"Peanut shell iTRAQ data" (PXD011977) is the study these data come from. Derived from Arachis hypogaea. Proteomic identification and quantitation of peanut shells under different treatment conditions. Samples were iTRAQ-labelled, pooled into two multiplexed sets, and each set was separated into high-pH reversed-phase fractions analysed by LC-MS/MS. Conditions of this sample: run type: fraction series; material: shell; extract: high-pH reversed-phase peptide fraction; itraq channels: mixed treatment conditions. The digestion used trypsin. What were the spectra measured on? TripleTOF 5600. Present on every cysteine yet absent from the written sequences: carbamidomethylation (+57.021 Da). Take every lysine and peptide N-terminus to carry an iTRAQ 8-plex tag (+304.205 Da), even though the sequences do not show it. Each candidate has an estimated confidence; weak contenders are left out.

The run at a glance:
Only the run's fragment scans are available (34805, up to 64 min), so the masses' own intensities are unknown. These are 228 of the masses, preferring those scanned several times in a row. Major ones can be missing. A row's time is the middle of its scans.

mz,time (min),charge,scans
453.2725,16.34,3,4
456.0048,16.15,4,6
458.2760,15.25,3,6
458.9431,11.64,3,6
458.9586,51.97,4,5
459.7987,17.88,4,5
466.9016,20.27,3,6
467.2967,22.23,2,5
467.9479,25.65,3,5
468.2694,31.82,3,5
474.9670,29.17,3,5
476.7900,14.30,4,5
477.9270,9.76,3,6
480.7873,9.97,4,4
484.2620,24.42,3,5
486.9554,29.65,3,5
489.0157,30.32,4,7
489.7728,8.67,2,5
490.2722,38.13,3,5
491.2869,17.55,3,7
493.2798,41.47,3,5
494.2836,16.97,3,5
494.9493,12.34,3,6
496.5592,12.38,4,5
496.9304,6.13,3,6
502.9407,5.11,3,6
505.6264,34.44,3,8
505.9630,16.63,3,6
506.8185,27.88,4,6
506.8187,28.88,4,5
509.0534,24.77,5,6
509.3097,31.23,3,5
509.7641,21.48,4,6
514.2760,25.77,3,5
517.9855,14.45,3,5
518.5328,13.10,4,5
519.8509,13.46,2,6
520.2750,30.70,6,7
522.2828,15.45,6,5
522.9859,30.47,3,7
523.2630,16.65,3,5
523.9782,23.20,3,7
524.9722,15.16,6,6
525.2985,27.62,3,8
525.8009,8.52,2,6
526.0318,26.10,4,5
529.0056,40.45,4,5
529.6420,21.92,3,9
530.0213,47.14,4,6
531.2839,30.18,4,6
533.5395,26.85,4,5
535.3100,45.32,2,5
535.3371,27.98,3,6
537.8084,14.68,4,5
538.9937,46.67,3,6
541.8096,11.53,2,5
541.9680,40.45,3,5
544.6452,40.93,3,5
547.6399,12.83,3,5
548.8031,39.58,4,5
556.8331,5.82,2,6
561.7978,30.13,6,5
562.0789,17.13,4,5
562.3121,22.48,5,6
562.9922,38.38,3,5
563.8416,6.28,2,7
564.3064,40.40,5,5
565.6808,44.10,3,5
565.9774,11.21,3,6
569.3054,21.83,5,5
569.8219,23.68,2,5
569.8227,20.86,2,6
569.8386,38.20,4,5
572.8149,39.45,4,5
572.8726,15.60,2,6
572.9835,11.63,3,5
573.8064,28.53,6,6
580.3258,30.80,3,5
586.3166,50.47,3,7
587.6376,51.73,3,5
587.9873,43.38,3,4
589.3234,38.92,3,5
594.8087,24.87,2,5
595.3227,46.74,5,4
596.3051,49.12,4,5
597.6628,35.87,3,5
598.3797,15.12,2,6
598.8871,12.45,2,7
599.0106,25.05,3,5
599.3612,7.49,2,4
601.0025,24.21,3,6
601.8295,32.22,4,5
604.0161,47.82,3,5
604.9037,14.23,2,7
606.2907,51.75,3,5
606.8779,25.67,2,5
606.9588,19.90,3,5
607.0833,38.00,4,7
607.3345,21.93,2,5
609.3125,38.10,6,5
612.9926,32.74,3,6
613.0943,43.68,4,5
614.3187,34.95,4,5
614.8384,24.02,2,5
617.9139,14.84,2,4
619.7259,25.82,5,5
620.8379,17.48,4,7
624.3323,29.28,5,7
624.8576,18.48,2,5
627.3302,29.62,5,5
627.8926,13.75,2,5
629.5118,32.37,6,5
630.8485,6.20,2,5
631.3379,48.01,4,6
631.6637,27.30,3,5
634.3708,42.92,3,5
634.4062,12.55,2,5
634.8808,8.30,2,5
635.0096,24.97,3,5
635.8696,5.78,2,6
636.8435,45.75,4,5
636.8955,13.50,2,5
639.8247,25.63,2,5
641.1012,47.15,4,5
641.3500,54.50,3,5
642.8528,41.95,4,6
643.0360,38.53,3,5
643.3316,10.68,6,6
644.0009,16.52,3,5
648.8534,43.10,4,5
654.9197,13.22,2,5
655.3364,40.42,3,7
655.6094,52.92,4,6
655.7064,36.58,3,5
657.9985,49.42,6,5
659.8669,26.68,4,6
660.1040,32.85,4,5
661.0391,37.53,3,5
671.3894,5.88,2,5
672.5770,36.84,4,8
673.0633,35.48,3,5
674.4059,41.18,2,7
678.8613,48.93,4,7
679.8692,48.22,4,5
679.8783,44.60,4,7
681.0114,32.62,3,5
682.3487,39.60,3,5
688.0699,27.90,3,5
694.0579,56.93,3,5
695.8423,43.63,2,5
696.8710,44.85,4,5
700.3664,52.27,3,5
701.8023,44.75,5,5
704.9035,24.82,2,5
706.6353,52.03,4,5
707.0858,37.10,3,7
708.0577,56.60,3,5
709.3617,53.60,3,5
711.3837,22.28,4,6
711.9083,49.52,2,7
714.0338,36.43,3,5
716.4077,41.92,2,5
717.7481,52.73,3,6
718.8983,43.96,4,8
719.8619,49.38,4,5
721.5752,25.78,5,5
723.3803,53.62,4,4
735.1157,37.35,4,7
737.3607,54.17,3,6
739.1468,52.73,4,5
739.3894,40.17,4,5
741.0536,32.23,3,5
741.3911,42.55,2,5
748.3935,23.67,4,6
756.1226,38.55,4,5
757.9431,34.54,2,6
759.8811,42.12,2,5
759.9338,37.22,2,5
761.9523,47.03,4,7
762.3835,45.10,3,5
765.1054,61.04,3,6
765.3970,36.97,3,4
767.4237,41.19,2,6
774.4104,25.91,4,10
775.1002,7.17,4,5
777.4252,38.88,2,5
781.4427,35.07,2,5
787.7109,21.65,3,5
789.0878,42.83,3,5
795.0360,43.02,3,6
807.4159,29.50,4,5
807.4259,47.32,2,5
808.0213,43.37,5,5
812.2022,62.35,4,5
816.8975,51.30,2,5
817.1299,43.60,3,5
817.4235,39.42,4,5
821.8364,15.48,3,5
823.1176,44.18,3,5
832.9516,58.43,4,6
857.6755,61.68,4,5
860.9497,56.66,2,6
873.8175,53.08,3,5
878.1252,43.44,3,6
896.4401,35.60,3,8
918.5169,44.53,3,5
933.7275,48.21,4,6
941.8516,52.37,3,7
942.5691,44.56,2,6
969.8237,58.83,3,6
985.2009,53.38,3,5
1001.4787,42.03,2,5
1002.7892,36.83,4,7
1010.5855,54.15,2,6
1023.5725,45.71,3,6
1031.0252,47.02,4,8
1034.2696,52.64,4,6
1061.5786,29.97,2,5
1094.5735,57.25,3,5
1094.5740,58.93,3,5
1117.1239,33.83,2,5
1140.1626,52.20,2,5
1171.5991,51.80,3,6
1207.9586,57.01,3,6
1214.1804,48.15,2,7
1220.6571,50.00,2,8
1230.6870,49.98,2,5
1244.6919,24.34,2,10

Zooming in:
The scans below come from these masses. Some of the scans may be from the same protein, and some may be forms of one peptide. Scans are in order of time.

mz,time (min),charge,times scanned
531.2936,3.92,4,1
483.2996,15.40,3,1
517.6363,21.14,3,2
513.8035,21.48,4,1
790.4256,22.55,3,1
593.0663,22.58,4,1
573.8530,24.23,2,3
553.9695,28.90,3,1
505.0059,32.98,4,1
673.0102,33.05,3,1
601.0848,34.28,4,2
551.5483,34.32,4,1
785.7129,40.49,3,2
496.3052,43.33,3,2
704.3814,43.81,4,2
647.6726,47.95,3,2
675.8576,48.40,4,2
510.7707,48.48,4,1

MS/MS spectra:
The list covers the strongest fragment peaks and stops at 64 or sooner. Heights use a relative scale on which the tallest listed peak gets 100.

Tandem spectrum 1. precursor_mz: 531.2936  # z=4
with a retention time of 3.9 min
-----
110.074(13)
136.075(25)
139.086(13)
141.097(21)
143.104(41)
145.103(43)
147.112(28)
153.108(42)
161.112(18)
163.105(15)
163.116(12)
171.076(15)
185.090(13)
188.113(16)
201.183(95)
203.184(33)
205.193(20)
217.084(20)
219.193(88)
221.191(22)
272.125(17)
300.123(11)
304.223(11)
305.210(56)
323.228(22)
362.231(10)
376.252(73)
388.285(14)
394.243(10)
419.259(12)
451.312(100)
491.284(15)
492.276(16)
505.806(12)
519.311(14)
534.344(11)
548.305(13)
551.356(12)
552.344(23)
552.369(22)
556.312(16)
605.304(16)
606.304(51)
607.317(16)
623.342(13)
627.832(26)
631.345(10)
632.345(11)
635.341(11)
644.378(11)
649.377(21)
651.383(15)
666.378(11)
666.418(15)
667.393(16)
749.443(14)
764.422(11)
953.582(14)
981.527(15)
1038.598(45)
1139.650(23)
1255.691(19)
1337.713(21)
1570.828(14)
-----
Likeliest peptide: AN(+0.98)DKTDTTNTK
Chance of being right: 98%
Peak annotations:
ion	m/z
y1	451.312
y2	552.369
y3	666.418
y6++	492.276
b1	376.252
b2	491.284
b3	606.304
b4	1038.598
b5	1139.650
b6++	627.832
b9	1570.828
y3-NH3	649.377
y4-H2O	749.443
b7-H2O	1337.713

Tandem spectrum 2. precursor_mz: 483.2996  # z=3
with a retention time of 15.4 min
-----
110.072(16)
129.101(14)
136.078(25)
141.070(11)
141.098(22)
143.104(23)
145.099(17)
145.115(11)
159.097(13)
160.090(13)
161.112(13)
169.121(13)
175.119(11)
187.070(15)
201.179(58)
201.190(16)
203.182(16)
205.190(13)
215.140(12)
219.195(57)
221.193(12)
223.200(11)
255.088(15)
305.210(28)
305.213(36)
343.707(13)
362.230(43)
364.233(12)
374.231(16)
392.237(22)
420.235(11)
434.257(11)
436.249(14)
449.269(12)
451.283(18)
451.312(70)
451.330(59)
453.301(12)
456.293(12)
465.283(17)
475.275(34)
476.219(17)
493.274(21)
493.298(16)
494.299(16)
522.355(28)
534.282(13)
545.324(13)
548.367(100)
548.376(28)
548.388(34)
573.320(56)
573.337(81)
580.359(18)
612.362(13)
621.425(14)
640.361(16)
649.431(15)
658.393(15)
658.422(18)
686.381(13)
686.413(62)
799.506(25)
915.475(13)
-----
Likeliest peptide: GPNLLTPK
Chance of being right: 99%
Peak annotations:
ion	m/z
y1	451.312
y2	548.367
y3	649.431
b1	362.230
b3	573.337
b4	686.413
b5	799.506
a3	545.324
a4	658.422
cleaved tag	305.213

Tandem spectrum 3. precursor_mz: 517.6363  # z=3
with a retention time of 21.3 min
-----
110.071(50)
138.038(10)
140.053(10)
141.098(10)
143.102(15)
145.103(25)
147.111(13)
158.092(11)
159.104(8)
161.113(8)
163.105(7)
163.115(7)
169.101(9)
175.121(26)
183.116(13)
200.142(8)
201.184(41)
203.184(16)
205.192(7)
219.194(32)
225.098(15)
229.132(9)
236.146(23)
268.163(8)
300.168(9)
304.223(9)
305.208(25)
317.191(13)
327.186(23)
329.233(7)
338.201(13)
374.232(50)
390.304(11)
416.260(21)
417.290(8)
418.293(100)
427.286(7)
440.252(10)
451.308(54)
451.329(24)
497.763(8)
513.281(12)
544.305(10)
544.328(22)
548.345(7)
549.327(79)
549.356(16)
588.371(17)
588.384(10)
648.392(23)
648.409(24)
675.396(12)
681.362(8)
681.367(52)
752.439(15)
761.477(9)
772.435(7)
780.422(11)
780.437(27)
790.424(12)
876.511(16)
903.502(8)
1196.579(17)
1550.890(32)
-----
Likeliest peptide: IMVLDSHK
Chance of being right: 99%
Peak annotations:
ion	m/z
y1	451.308
y2	588.371
y3	675.396
y3++	338.201
y4	790.424
y5	903.502
b1	418.293
b2	549.327
b3	648.409
b4	761.477
b5	876.511
a1	390.304
prec	1550.890
immonium H	110.071
cleaved tag	305.208

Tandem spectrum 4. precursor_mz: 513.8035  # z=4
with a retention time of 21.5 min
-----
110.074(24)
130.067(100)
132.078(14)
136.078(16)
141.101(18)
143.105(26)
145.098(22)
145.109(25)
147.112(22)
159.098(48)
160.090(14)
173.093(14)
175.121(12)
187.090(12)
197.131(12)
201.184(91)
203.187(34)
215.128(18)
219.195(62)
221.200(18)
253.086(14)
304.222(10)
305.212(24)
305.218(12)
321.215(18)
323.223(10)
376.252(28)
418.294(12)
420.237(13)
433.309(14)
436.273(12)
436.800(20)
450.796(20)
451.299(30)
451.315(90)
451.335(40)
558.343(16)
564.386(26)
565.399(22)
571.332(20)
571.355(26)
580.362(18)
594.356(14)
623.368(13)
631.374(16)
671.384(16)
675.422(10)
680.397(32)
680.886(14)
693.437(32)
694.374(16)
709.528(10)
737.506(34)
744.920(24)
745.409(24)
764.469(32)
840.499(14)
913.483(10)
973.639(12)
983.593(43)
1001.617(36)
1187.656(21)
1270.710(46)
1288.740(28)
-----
Likeliest peptide: KYTWTAEIK
Chance of being right: 99%
Peak annotations:
ion	m/z
y1	451.315
y3	693.437
y4	764.469
b1	737.506
b2++	450.796
b3	1001.617
b4++	594.356
b5	1288.740
b6++	680.397
b7++	744.920
y3-H2O	675.422
b3-H2O	983.593
b5-H2O	1270.710
b6-H2O++	671.384
a1	709.528
a3	973.639
immonium Y	136.078
cleaved tag	305.212

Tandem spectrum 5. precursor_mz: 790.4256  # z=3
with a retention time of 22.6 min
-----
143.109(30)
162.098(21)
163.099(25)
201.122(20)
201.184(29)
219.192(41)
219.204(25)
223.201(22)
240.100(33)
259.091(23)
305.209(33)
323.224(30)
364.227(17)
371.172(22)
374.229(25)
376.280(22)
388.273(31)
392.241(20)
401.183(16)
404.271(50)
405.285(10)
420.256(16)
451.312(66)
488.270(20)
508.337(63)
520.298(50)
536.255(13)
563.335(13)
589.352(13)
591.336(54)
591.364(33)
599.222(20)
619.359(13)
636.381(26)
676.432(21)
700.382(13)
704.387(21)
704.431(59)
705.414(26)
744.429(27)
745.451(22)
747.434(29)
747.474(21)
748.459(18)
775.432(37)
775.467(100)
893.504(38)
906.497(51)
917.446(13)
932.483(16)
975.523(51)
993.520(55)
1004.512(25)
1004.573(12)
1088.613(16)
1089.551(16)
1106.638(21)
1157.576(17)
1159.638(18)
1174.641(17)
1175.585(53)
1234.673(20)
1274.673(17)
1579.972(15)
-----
Likeliest peptide: SAGALAMSLQNQEQQGK
Chance of being right: 99%
Peak annotations:
ion	m/z
y1	451.312
y2	508.337
y5	893.504
b1	392.241
b3	520.298
b4	591.336
b5	704.431
b6	775.467
b7	906.497
b8	993.520
b9	1106.638
b10	1234.673
y3-NH3	619.359
y4-NH3	747.434
y6-NH3	1004.512
b8-H2O	975.523
b9-H2O	1088.613
internal SL	201.122
cleaved tag	305.209

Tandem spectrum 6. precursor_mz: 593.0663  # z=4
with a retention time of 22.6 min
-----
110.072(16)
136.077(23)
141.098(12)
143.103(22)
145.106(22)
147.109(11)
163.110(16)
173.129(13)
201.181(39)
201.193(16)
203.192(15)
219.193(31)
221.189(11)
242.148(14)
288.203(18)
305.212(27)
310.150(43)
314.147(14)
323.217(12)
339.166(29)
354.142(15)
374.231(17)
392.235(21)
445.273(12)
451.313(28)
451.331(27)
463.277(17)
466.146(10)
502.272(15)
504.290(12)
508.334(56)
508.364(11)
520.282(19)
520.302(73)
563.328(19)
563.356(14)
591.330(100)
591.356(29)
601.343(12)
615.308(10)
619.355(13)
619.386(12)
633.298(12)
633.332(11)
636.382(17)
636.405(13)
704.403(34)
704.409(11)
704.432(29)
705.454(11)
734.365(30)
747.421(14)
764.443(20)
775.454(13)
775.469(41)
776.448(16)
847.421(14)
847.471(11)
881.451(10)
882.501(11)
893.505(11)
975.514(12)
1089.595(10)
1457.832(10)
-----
Same neutral mass as scan 5, at another charge and at about the same time. The peaks in common include scan 5's b1, b3, b4, b5, b6, y1, y2 and y5.
Likeliest peptide: SAGALAMSLQNQEQQGK
Chance of being right: 99%
Peak annotations:
ion	m/z
y1	451.313
y2	508.334
y3	636.405
y4	764.443
y5	893.505
b1	392.235
b2	463.277
b3	520.302
b4	591.330
b5	704.432
b6	775.454
y3-NH3	619.355
y4-NH3	747.421
y6-H2O++	502.272
y13-NH3++	881.451
b2-H2O	445.273
b8-H2O	975.514
internal GAL	242.148
cleaved tag	305.212

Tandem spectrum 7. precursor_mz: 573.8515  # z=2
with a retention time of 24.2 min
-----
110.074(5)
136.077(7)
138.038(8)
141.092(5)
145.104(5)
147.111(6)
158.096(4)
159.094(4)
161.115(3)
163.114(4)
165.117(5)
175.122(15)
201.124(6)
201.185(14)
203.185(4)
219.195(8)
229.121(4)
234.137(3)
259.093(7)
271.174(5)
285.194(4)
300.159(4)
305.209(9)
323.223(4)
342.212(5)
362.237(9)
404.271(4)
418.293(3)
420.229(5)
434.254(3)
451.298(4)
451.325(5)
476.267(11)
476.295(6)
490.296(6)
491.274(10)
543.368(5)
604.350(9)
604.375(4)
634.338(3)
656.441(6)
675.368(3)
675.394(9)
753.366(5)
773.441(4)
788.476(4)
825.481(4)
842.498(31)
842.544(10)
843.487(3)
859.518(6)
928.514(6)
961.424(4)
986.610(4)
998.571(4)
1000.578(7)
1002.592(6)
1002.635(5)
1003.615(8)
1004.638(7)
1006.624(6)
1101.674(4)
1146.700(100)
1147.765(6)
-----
Likeliest peptide: GELAIALR
Chance of being right: 99%
Peak annotations:
ion	m/z
y1	175.122
y5	543.368
y6	656.441
b1	362.237
b2	491.274
b3	604.350
b4	675.394
b5	788.476
b6	859.518
y2-NH3	271.174
y3-NH3	342.212
prec	1146.700
cleaved tag	305.209

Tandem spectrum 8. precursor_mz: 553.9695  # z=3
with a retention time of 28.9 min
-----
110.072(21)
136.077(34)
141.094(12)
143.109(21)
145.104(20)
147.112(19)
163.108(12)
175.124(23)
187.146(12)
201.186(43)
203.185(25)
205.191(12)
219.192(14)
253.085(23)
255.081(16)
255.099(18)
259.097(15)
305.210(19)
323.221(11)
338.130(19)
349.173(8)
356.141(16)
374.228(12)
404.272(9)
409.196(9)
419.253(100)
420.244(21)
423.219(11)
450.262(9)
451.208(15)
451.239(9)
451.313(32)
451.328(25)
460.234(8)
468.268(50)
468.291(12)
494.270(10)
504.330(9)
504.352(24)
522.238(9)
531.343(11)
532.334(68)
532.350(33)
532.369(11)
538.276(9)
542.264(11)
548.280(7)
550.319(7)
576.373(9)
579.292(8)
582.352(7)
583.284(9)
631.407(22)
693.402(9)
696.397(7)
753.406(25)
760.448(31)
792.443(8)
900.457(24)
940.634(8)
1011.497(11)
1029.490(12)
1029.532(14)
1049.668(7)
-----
Likeliest peptide: NIVEFGLDHGVR
Chance of being right: 95%
Peak annotations:
ion	m/z
y4	468.268
y5	583.284
y7	753.406
y8	900.457
b1	419.253
b2	532.334
b3	631.407
b4	760.448
y4-NH3	451.239
y9-H2O	1011.497
a2	504.352
immonium H	110.072
cleaved tag	305.210

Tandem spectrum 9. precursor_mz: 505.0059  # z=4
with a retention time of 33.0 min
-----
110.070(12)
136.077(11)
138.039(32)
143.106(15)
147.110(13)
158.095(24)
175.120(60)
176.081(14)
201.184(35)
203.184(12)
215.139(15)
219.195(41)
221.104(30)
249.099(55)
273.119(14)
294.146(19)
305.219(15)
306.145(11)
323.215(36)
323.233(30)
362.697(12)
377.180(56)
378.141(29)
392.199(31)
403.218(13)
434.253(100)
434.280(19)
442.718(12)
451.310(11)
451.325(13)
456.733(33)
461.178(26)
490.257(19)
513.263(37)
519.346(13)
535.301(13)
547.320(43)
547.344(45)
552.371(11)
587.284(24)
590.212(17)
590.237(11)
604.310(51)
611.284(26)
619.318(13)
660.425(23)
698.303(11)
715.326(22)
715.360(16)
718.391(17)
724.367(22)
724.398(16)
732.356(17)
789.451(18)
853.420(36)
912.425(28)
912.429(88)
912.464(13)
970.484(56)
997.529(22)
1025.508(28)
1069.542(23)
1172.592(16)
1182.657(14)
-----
Likeliest peptide: Q(-17.03)HETELFLQNLSDR
Chance of being right: 70%
Peak annotations:
ion	m/z
y1	175.120
y3	377.180
y4	490.257
y5	604.310
y6	732.356
b4++	392.199
b5	912.429
b6	1025.508
b6++	513.263
b7	1172.592
y1-NH3	158.095
y2-NH3	273.119
y5-NH3	587.284
y5-NH3++	294.146
y6-NH3	715.326
y12-NH3++	724.367
b2-H2O	535.301
a6	997.529
immonium H	110.070

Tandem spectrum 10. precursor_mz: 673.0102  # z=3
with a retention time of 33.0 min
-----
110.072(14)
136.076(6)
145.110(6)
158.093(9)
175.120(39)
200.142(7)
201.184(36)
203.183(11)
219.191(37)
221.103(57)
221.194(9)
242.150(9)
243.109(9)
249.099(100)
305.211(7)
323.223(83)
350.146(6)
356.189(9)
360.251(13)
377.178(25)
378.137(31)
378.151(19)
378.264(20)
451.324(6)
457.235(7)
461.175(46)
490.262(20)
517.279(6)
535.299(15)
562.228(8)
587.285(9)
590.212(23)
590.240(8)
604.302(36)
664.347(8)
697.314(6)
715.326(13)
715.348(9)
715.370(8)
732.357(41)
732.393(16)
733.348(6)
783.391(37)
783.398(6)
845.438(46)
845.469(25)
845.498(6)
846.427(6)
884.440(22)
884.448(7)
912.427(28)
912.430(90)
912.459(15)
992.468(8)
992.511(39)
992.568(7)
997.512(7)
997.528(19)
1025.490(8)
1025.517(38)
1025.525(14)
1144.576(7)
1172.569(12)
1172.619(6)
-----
Likeliest peptide: Q(-17.03)HETELFLQNLSDR
Chance of being right: 70%
Peak annotations:
ion	m/z
y1	175.120
y3	377.178
y4	490.262
y5	604.302
y6	732.357
y7	845.438
y8	992.511
b4	783.391
b5	912.430
b6	1025.517
b7	1172.569
y1-NH3	158.093
y5-NH3	587.285
y6-NH3	715.326
b2-H2O	535.299
b3-H2O	664.347
a5	884.440
internal LQN	356.189
immonium H	110.072
cleaved tag	305.211

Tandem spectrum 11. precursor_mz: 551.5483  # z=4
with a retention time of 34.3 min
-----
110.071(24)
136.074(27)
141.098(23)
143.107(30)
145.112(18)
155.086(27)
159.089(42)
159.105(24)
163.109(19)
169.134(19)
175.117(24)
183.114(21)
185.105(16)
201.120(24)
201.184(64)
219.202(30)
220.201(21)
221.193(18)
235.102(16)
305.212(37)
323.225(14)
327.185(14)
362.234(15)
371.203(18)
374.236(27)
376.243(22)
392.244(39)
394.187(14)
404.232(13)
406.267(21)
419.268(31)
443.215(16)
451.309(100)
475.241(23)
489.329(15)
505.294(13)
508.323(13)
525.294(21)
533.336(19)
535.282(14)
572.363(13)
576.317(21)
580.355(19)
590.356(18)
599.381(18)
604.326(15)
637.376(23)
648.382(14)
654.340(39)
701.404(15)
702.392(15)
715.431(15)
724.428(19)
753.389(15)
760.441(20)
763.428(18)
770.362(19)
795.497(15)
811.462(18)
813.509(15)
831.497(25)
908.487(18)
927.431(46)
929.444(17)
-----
Likeliest peptide: SFDDTGLGPVPSSWK selected as M+2
Chance of being right: 85%
Peak annotations:
ion	m/z
y3	724.428
y4	811.462
b1	392.244
b3	654.340
b6	927.431
immonium W	159.089
cleaved tag	305.212

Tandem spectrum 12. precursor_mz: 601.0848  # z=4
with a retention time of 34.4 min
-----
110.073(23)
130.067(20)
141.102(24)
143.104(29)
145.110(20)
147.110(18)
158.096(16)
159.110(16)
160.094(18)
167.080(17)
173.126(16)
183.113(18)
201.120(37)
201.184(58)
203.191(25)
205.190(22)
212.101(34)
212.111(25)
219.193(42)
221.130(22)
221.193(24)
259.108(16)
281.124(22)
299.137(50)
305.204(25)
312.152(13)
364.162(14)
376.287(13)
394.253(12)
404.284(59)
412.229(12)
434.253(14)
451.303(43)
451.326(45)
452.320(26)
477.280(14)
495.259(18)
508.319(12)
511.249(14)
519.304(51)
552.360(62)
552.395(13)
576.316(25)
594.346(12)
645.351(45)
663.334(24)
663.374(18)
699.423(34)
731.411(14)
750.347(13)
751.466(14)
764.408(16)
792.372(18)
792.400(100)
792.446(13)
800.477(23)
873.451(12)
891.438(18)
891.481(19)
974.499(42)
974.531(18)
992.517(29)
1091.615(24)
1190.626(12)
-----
Likeliest peptide: VDGSEVTVVPNSLTFTK
Chance of being right: 99%
Peak annotations:
ion	m/z
y1	451.326
y2	552.360
y3	699.423
y4	800.477
b1	404.284
b2	519.304
b4	663.374
b5	792.400
b6	891.481
b7	992.517
b4-H2O	645.351
b6-H2O	873.451
b7-H2O	974.499
a1	376.287
a5	764.408

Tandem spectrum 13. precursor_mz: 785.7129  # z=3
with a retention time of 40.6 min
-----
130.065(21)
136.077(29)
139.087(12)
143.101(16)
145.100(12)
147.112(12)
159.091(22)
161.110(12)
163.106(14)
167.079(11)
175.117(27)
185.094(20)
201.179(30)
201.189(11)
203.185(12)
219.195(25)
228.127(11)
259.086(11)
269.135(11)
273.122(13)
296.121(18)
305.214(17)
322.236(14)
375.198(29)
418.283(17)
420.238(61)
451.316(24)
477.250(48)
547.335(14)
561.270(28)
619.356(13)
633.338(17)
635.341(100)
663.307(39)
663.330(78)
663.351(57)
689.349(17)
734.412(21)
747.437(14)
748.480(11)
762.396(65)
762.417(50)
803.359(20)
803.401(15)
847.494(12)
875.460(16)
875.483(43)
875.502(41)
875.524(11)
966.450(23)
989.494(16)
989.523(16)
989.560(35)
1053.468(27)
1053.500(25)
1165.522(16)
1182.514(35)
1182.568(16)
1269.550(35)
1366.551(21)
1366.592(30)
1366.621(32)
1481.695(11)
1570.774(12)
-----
Likeliest peptide: DGWVLNPSESYNQWAER
Chance of being right: 99%
Peak annotations:
ion	m/z
y1	175.117
y3	375.198
y4	561.270
y5	689.349
y7	966.450
y8	1053.468
y9	1182.514
y10	1269.550
y11	1366.592
b1	420.238
b3	663.330
b4	762.417
b5	875.502
b6	989.523
a3	635.341
a4	734.412
a5	847.494
immonium Y	136.077
immonium W	159.091

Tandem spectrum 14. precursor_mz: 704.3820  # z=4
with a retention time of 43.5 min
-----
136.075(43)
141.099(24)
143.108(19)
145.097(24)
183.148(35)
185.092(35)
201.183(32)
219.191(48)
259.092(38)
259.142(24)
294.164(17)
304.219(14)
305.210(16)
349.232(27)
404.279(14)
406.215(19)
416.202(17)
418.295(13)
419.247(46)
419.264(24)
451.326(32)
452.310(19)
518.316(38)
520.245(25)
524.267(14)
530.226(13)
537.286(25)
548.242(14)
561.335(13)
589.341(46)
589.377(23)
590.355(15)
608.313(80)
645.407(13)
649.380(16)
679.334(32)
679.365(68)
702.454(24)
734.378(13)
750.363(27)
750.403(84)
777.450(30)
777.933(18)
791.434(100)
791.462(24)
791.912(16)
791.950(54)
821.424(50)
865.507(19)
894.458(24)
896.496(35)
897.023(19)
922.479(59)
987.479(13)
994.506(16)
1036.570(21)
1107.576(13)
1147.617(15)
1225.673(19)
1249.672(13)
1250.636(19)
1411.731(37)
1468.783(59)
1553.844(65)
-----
Likeliest peptide: NVALYQFRN(+0.98)GIPLTTAAAANFTR
Chance of being right: 95%
Peak annotations:
ion	m/z
y4	537.286
y5	608.313
y6	679.365
y7	750.403
y8	821.424
y9	922.479
b1	419.247
b2	518.316
b4	702.454
b5	865.507
b10	1468.783
b11++	791.434
b13++	896.496
y2-NH3	259.142
y3-NH3	406.215
y4-NH3	520.245
immonium Y	136.075
cleaved tag	305.210

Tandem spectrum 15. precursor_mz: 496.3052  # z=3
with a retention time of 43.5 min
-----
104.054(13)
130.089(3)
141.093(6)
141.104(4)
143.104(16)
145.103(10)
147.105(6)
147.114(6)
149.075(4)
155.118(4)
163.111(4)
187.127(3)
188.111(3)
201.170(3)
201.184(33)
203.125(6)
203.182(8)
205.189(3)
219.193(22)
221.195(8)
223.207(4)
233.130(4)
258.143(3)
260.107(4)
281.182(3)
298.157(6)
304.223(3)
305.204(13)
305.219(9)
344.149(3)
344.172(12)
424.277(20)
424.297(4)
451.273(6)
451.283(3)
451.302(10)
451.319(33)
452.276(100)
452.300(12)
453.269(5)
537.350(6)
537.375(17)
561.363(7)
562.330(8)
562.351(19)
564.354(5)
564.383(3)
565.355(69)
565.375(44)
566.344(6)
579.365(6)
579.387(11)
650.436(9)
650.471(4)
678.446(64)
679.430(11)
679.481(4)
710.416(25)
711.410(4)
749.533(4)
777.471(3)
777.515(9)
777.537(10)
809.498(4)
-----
Likeliest peptide: FLLVMQK
Chance of being right: 90%
Peak annotations:
ion	m/z
y1	451.319
y2	579.387
y3	710.416
y4	809.498
b1	452.276
b2	565.375
b3	678.446
b4	777.515
y2-H2O	561.363
y2-NH3	562.351
y5-NH3++	453.269
a2	537.375
internal MQ	260.107
immonium M	104.054

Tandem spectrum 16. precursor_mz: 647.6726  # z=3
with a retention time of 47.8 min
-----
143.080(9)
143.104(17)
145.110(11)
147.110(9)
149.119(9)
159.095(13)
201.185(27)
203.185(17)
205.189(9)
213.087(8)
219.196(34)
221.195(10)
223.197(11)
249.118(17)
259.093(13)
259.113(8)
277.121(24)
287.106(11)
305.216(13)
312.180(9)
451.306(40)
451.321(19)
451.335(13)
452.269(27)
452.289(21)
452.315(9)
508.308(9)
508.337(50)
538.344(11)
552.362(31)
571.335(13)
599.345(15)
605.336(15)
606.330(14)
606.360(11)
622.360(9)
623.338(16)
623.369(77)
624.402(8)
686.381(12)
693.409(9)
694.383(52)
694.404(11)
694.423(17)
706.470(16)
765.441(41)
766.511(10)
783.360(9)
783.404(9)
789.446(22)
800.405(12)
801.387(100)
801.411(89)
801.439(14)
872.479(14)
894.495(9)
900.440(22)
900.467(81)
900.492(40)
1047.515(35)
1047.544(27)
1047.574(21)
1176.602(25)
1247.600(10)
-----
Likeliest peptide: FFSDVFEAAN(+0.98)GK
Chance of being right: 99%
Peak annotations:
ion	m/z
y1	451.321
y2	508.337
y3	623.369
y4	694.404
y5	765.441
y6	894.495
b1	452.289
b2	599.345
b3	686.381
b4	801.411
b5	900.467
b6	1047.544
b7	1176.602
b8	1247.600
y3-NH3	606.330
b4-H2O	783.404
a5	872.479

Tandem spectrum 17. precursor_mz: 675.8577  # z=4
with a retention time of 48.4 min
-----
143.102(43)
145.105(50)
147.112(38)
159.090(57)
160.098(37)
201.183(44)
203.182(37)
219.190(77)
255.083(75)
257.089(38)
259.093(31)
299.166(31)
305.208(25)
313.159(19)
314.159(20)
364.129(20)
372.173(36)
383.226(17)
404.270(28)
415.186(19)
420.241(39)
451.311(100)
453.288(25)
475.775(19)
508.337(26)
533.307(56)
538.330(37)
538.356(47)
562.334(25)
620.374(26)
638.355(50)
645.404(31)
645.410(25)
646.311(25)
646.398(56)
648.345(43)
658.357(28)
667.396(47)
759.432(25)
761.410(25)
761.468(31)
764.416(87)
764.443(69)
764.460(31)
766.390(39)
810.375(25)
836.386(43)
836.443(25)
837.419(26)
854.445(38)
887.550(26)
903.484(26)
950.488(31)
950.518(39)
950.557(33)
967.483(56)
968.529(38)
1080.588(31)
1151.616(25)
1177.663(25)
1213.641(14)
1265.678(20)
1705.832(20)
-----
Likeliest peptide: FGEN(+0.98)TIIANIDTGVWPESK
Chance of being right: 90%
Peak annotations:
ion	m/z
y1	451.311
y2	538.356
y3	667.396
y4	764.443
y5	950.518
y5++	475.775
b3	638.355
b7	1080.588
b8	1151.616
b9	1265.678
b6-NH3	950.488
immonium W	159.090

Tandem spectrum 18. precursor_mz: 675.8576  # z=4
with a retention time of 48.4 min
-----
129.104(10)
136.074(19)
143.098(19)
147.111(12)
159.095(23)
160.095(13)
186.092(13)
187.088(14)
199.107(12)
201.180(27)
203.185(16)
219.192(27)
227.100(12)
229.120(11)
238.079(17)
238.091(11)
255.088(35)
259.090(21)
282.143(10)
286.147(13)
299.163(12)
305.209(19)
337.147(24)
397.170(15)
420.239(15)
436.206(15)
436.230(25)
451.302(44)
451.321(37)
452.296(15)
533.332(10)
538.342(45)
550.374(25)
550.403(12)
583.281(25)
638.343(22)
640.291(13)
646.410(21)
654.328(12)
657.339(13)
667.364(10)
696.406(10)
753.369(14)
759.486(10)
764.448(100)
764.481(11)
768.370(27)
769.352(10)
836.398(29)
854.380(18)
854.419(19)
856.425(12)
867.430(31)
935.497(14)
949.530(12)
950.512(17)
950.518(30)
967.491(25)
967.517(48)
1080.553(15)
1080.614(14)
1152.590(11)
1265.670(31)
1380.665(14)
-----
The same precursor as scan 17 and at about the same time. Recurring here: that scan's b3, b9, y1, y4 and y5.
Likeliest peptide: FGEN(+0.98)TIIANIDTGVWPESK
Chance of being right: 99%
Peak annotations:
ion	m/z
y1	451.321
y2	538.342
y4	764.448
y5	950.518
b3	638.343
b4	753.369
b5	854.419
b6	967.491
b9	1265.670
b5-H2O	836.398
immonium W	159.095

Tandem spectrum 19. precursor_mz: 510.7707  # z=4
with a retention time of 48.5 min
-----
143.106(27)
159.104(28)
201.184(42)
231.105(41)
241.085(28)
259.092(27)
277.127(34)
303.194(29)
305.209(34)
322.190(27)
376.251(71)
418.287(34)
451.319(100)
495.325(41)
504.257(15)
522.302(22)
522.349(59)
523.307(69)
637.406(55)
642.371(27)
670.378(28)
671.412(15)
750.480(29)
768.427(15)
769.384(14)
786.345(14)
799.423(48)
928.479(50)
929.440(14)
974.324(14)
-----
Likeliest peptide: AFFEEFSQLDAK
Chance of being right: 99%
Peak annotations:
ion	m/z
y1	451.319
y2	522.349
y4	750.480
b1	376.251
b3	670.378
b4	799.423
b5	928.479
a2	495.325
internal EE-H2O	241.085
internal EE	259.092

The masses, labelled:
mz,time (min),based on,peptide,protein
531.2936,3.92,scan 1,AN(+0.98)DKTDTTNTK,Aspartyl aminopeptidase (A0A445ATI1)
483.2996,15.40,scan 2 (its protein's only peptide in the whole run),GPNLLTPK,Subtilisin-like protease SBT1.7 (A0A445BUN6) (rests on one peptide)
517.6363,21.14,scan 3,IMVLDSHK,Proteasome subunit beta (A0A445DUK2)
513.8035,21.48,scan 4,KYTWTAEIK,BAG domain-containing protein (A0A445A6Q1)
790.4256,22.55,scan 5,SAGALAMSLQNQEQQGK,a variant or close relative of non-specific serine/threonine protein kinase (A0A444ZQI3)
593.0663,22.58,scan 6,SAGALAMSLQNQEQQGK,a variant or close relative of non-specific serine/threonine protein kinase (A0A444ZQI3)
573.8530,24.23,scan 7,GELAIALR,Proteasome subunit beta (A0A445DUK2)
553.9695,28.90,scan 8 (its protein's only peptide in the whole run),NIVEFGLDHGVR,Beta-hexosaminidase (A0A444Y171) (rests on one peptide)
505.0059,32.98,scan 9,Q(-17.03)HETELFLQNLSDR (uncertain),"BAG domain-containing protein (A0A445A6Q1), if the peptide is right"
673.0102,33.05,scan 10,Q(-17.03)HETELFLQNLSDR (uncertain),"BAG domain-containing protein (A0A445A6Q1), if the peptide is right"
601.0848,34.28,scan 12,VDGSEVTVVPNSLTFTK,non-specific serine/threonine protein kinase (A0A444ZQI3)
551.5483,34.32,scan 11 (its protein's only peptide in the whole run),SFDDTGLGPVPSSWK selected as M+2,Subtilisin-like protease SBT1.7 (A0A445BUN6) (rests on one peptide)
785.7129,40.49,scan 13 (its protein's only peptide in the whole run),DGWVLNPSESYNQWAER,Phytocyanin domain-containing protein (A0A445BYP8) (rests on one peptide)
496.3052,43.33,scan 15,FLLVMQK,"30S ribosomal protein S8, chloroplastic (A0A444XVM3)"
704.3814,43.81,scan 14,NVALYQFRN(+0.98)GIPLTTAAAANFTR,Proteasome subunit beta (A0A445DUK2)
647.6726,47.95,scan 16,FFSDVFEAAN(+0.98)GK,non-specific serine/threonine protein kinase (A0A444ZQI3)
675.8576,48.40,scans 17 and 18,FGEN(+0.98)TIIANIDTGVWPESK,non-specific serine/threonine protein kinase (A0A444ZQI3)
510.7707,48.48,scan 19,AFFEEFSQLDAK,Aspartyl aminopeptidase (A0A445ATI1)

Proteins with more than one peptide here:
- Scans 1 and 19: 2 peptides of Aspartyl aminopeptidase (Ahy_B01g054211, A0A445ATI1). These scans cover residues 212-222 and 468-479 of its 484 residues.
- Scans 2 and 11: 2 peptides of Subtilisin-like protease SBT1.7 (Ahy_A08g038924, A0A445BUN6). These scans cover residues 150-164 and 495-502 of its 769 residues.
- Scans 3, 7 and 14: 3 peptides of Proteasome subunit beta (Ahy_A03g012940, A0A445DUK2). These scans cover residues 35-42 and 63-93 of its 204 residues.
- Scans 5, 6, 12, 16, 17 and 18: 4 peptides of non-specific serine/threonine protein kinase (Ahy_B04g073476, A0A444ZQI3) or of its close relatives.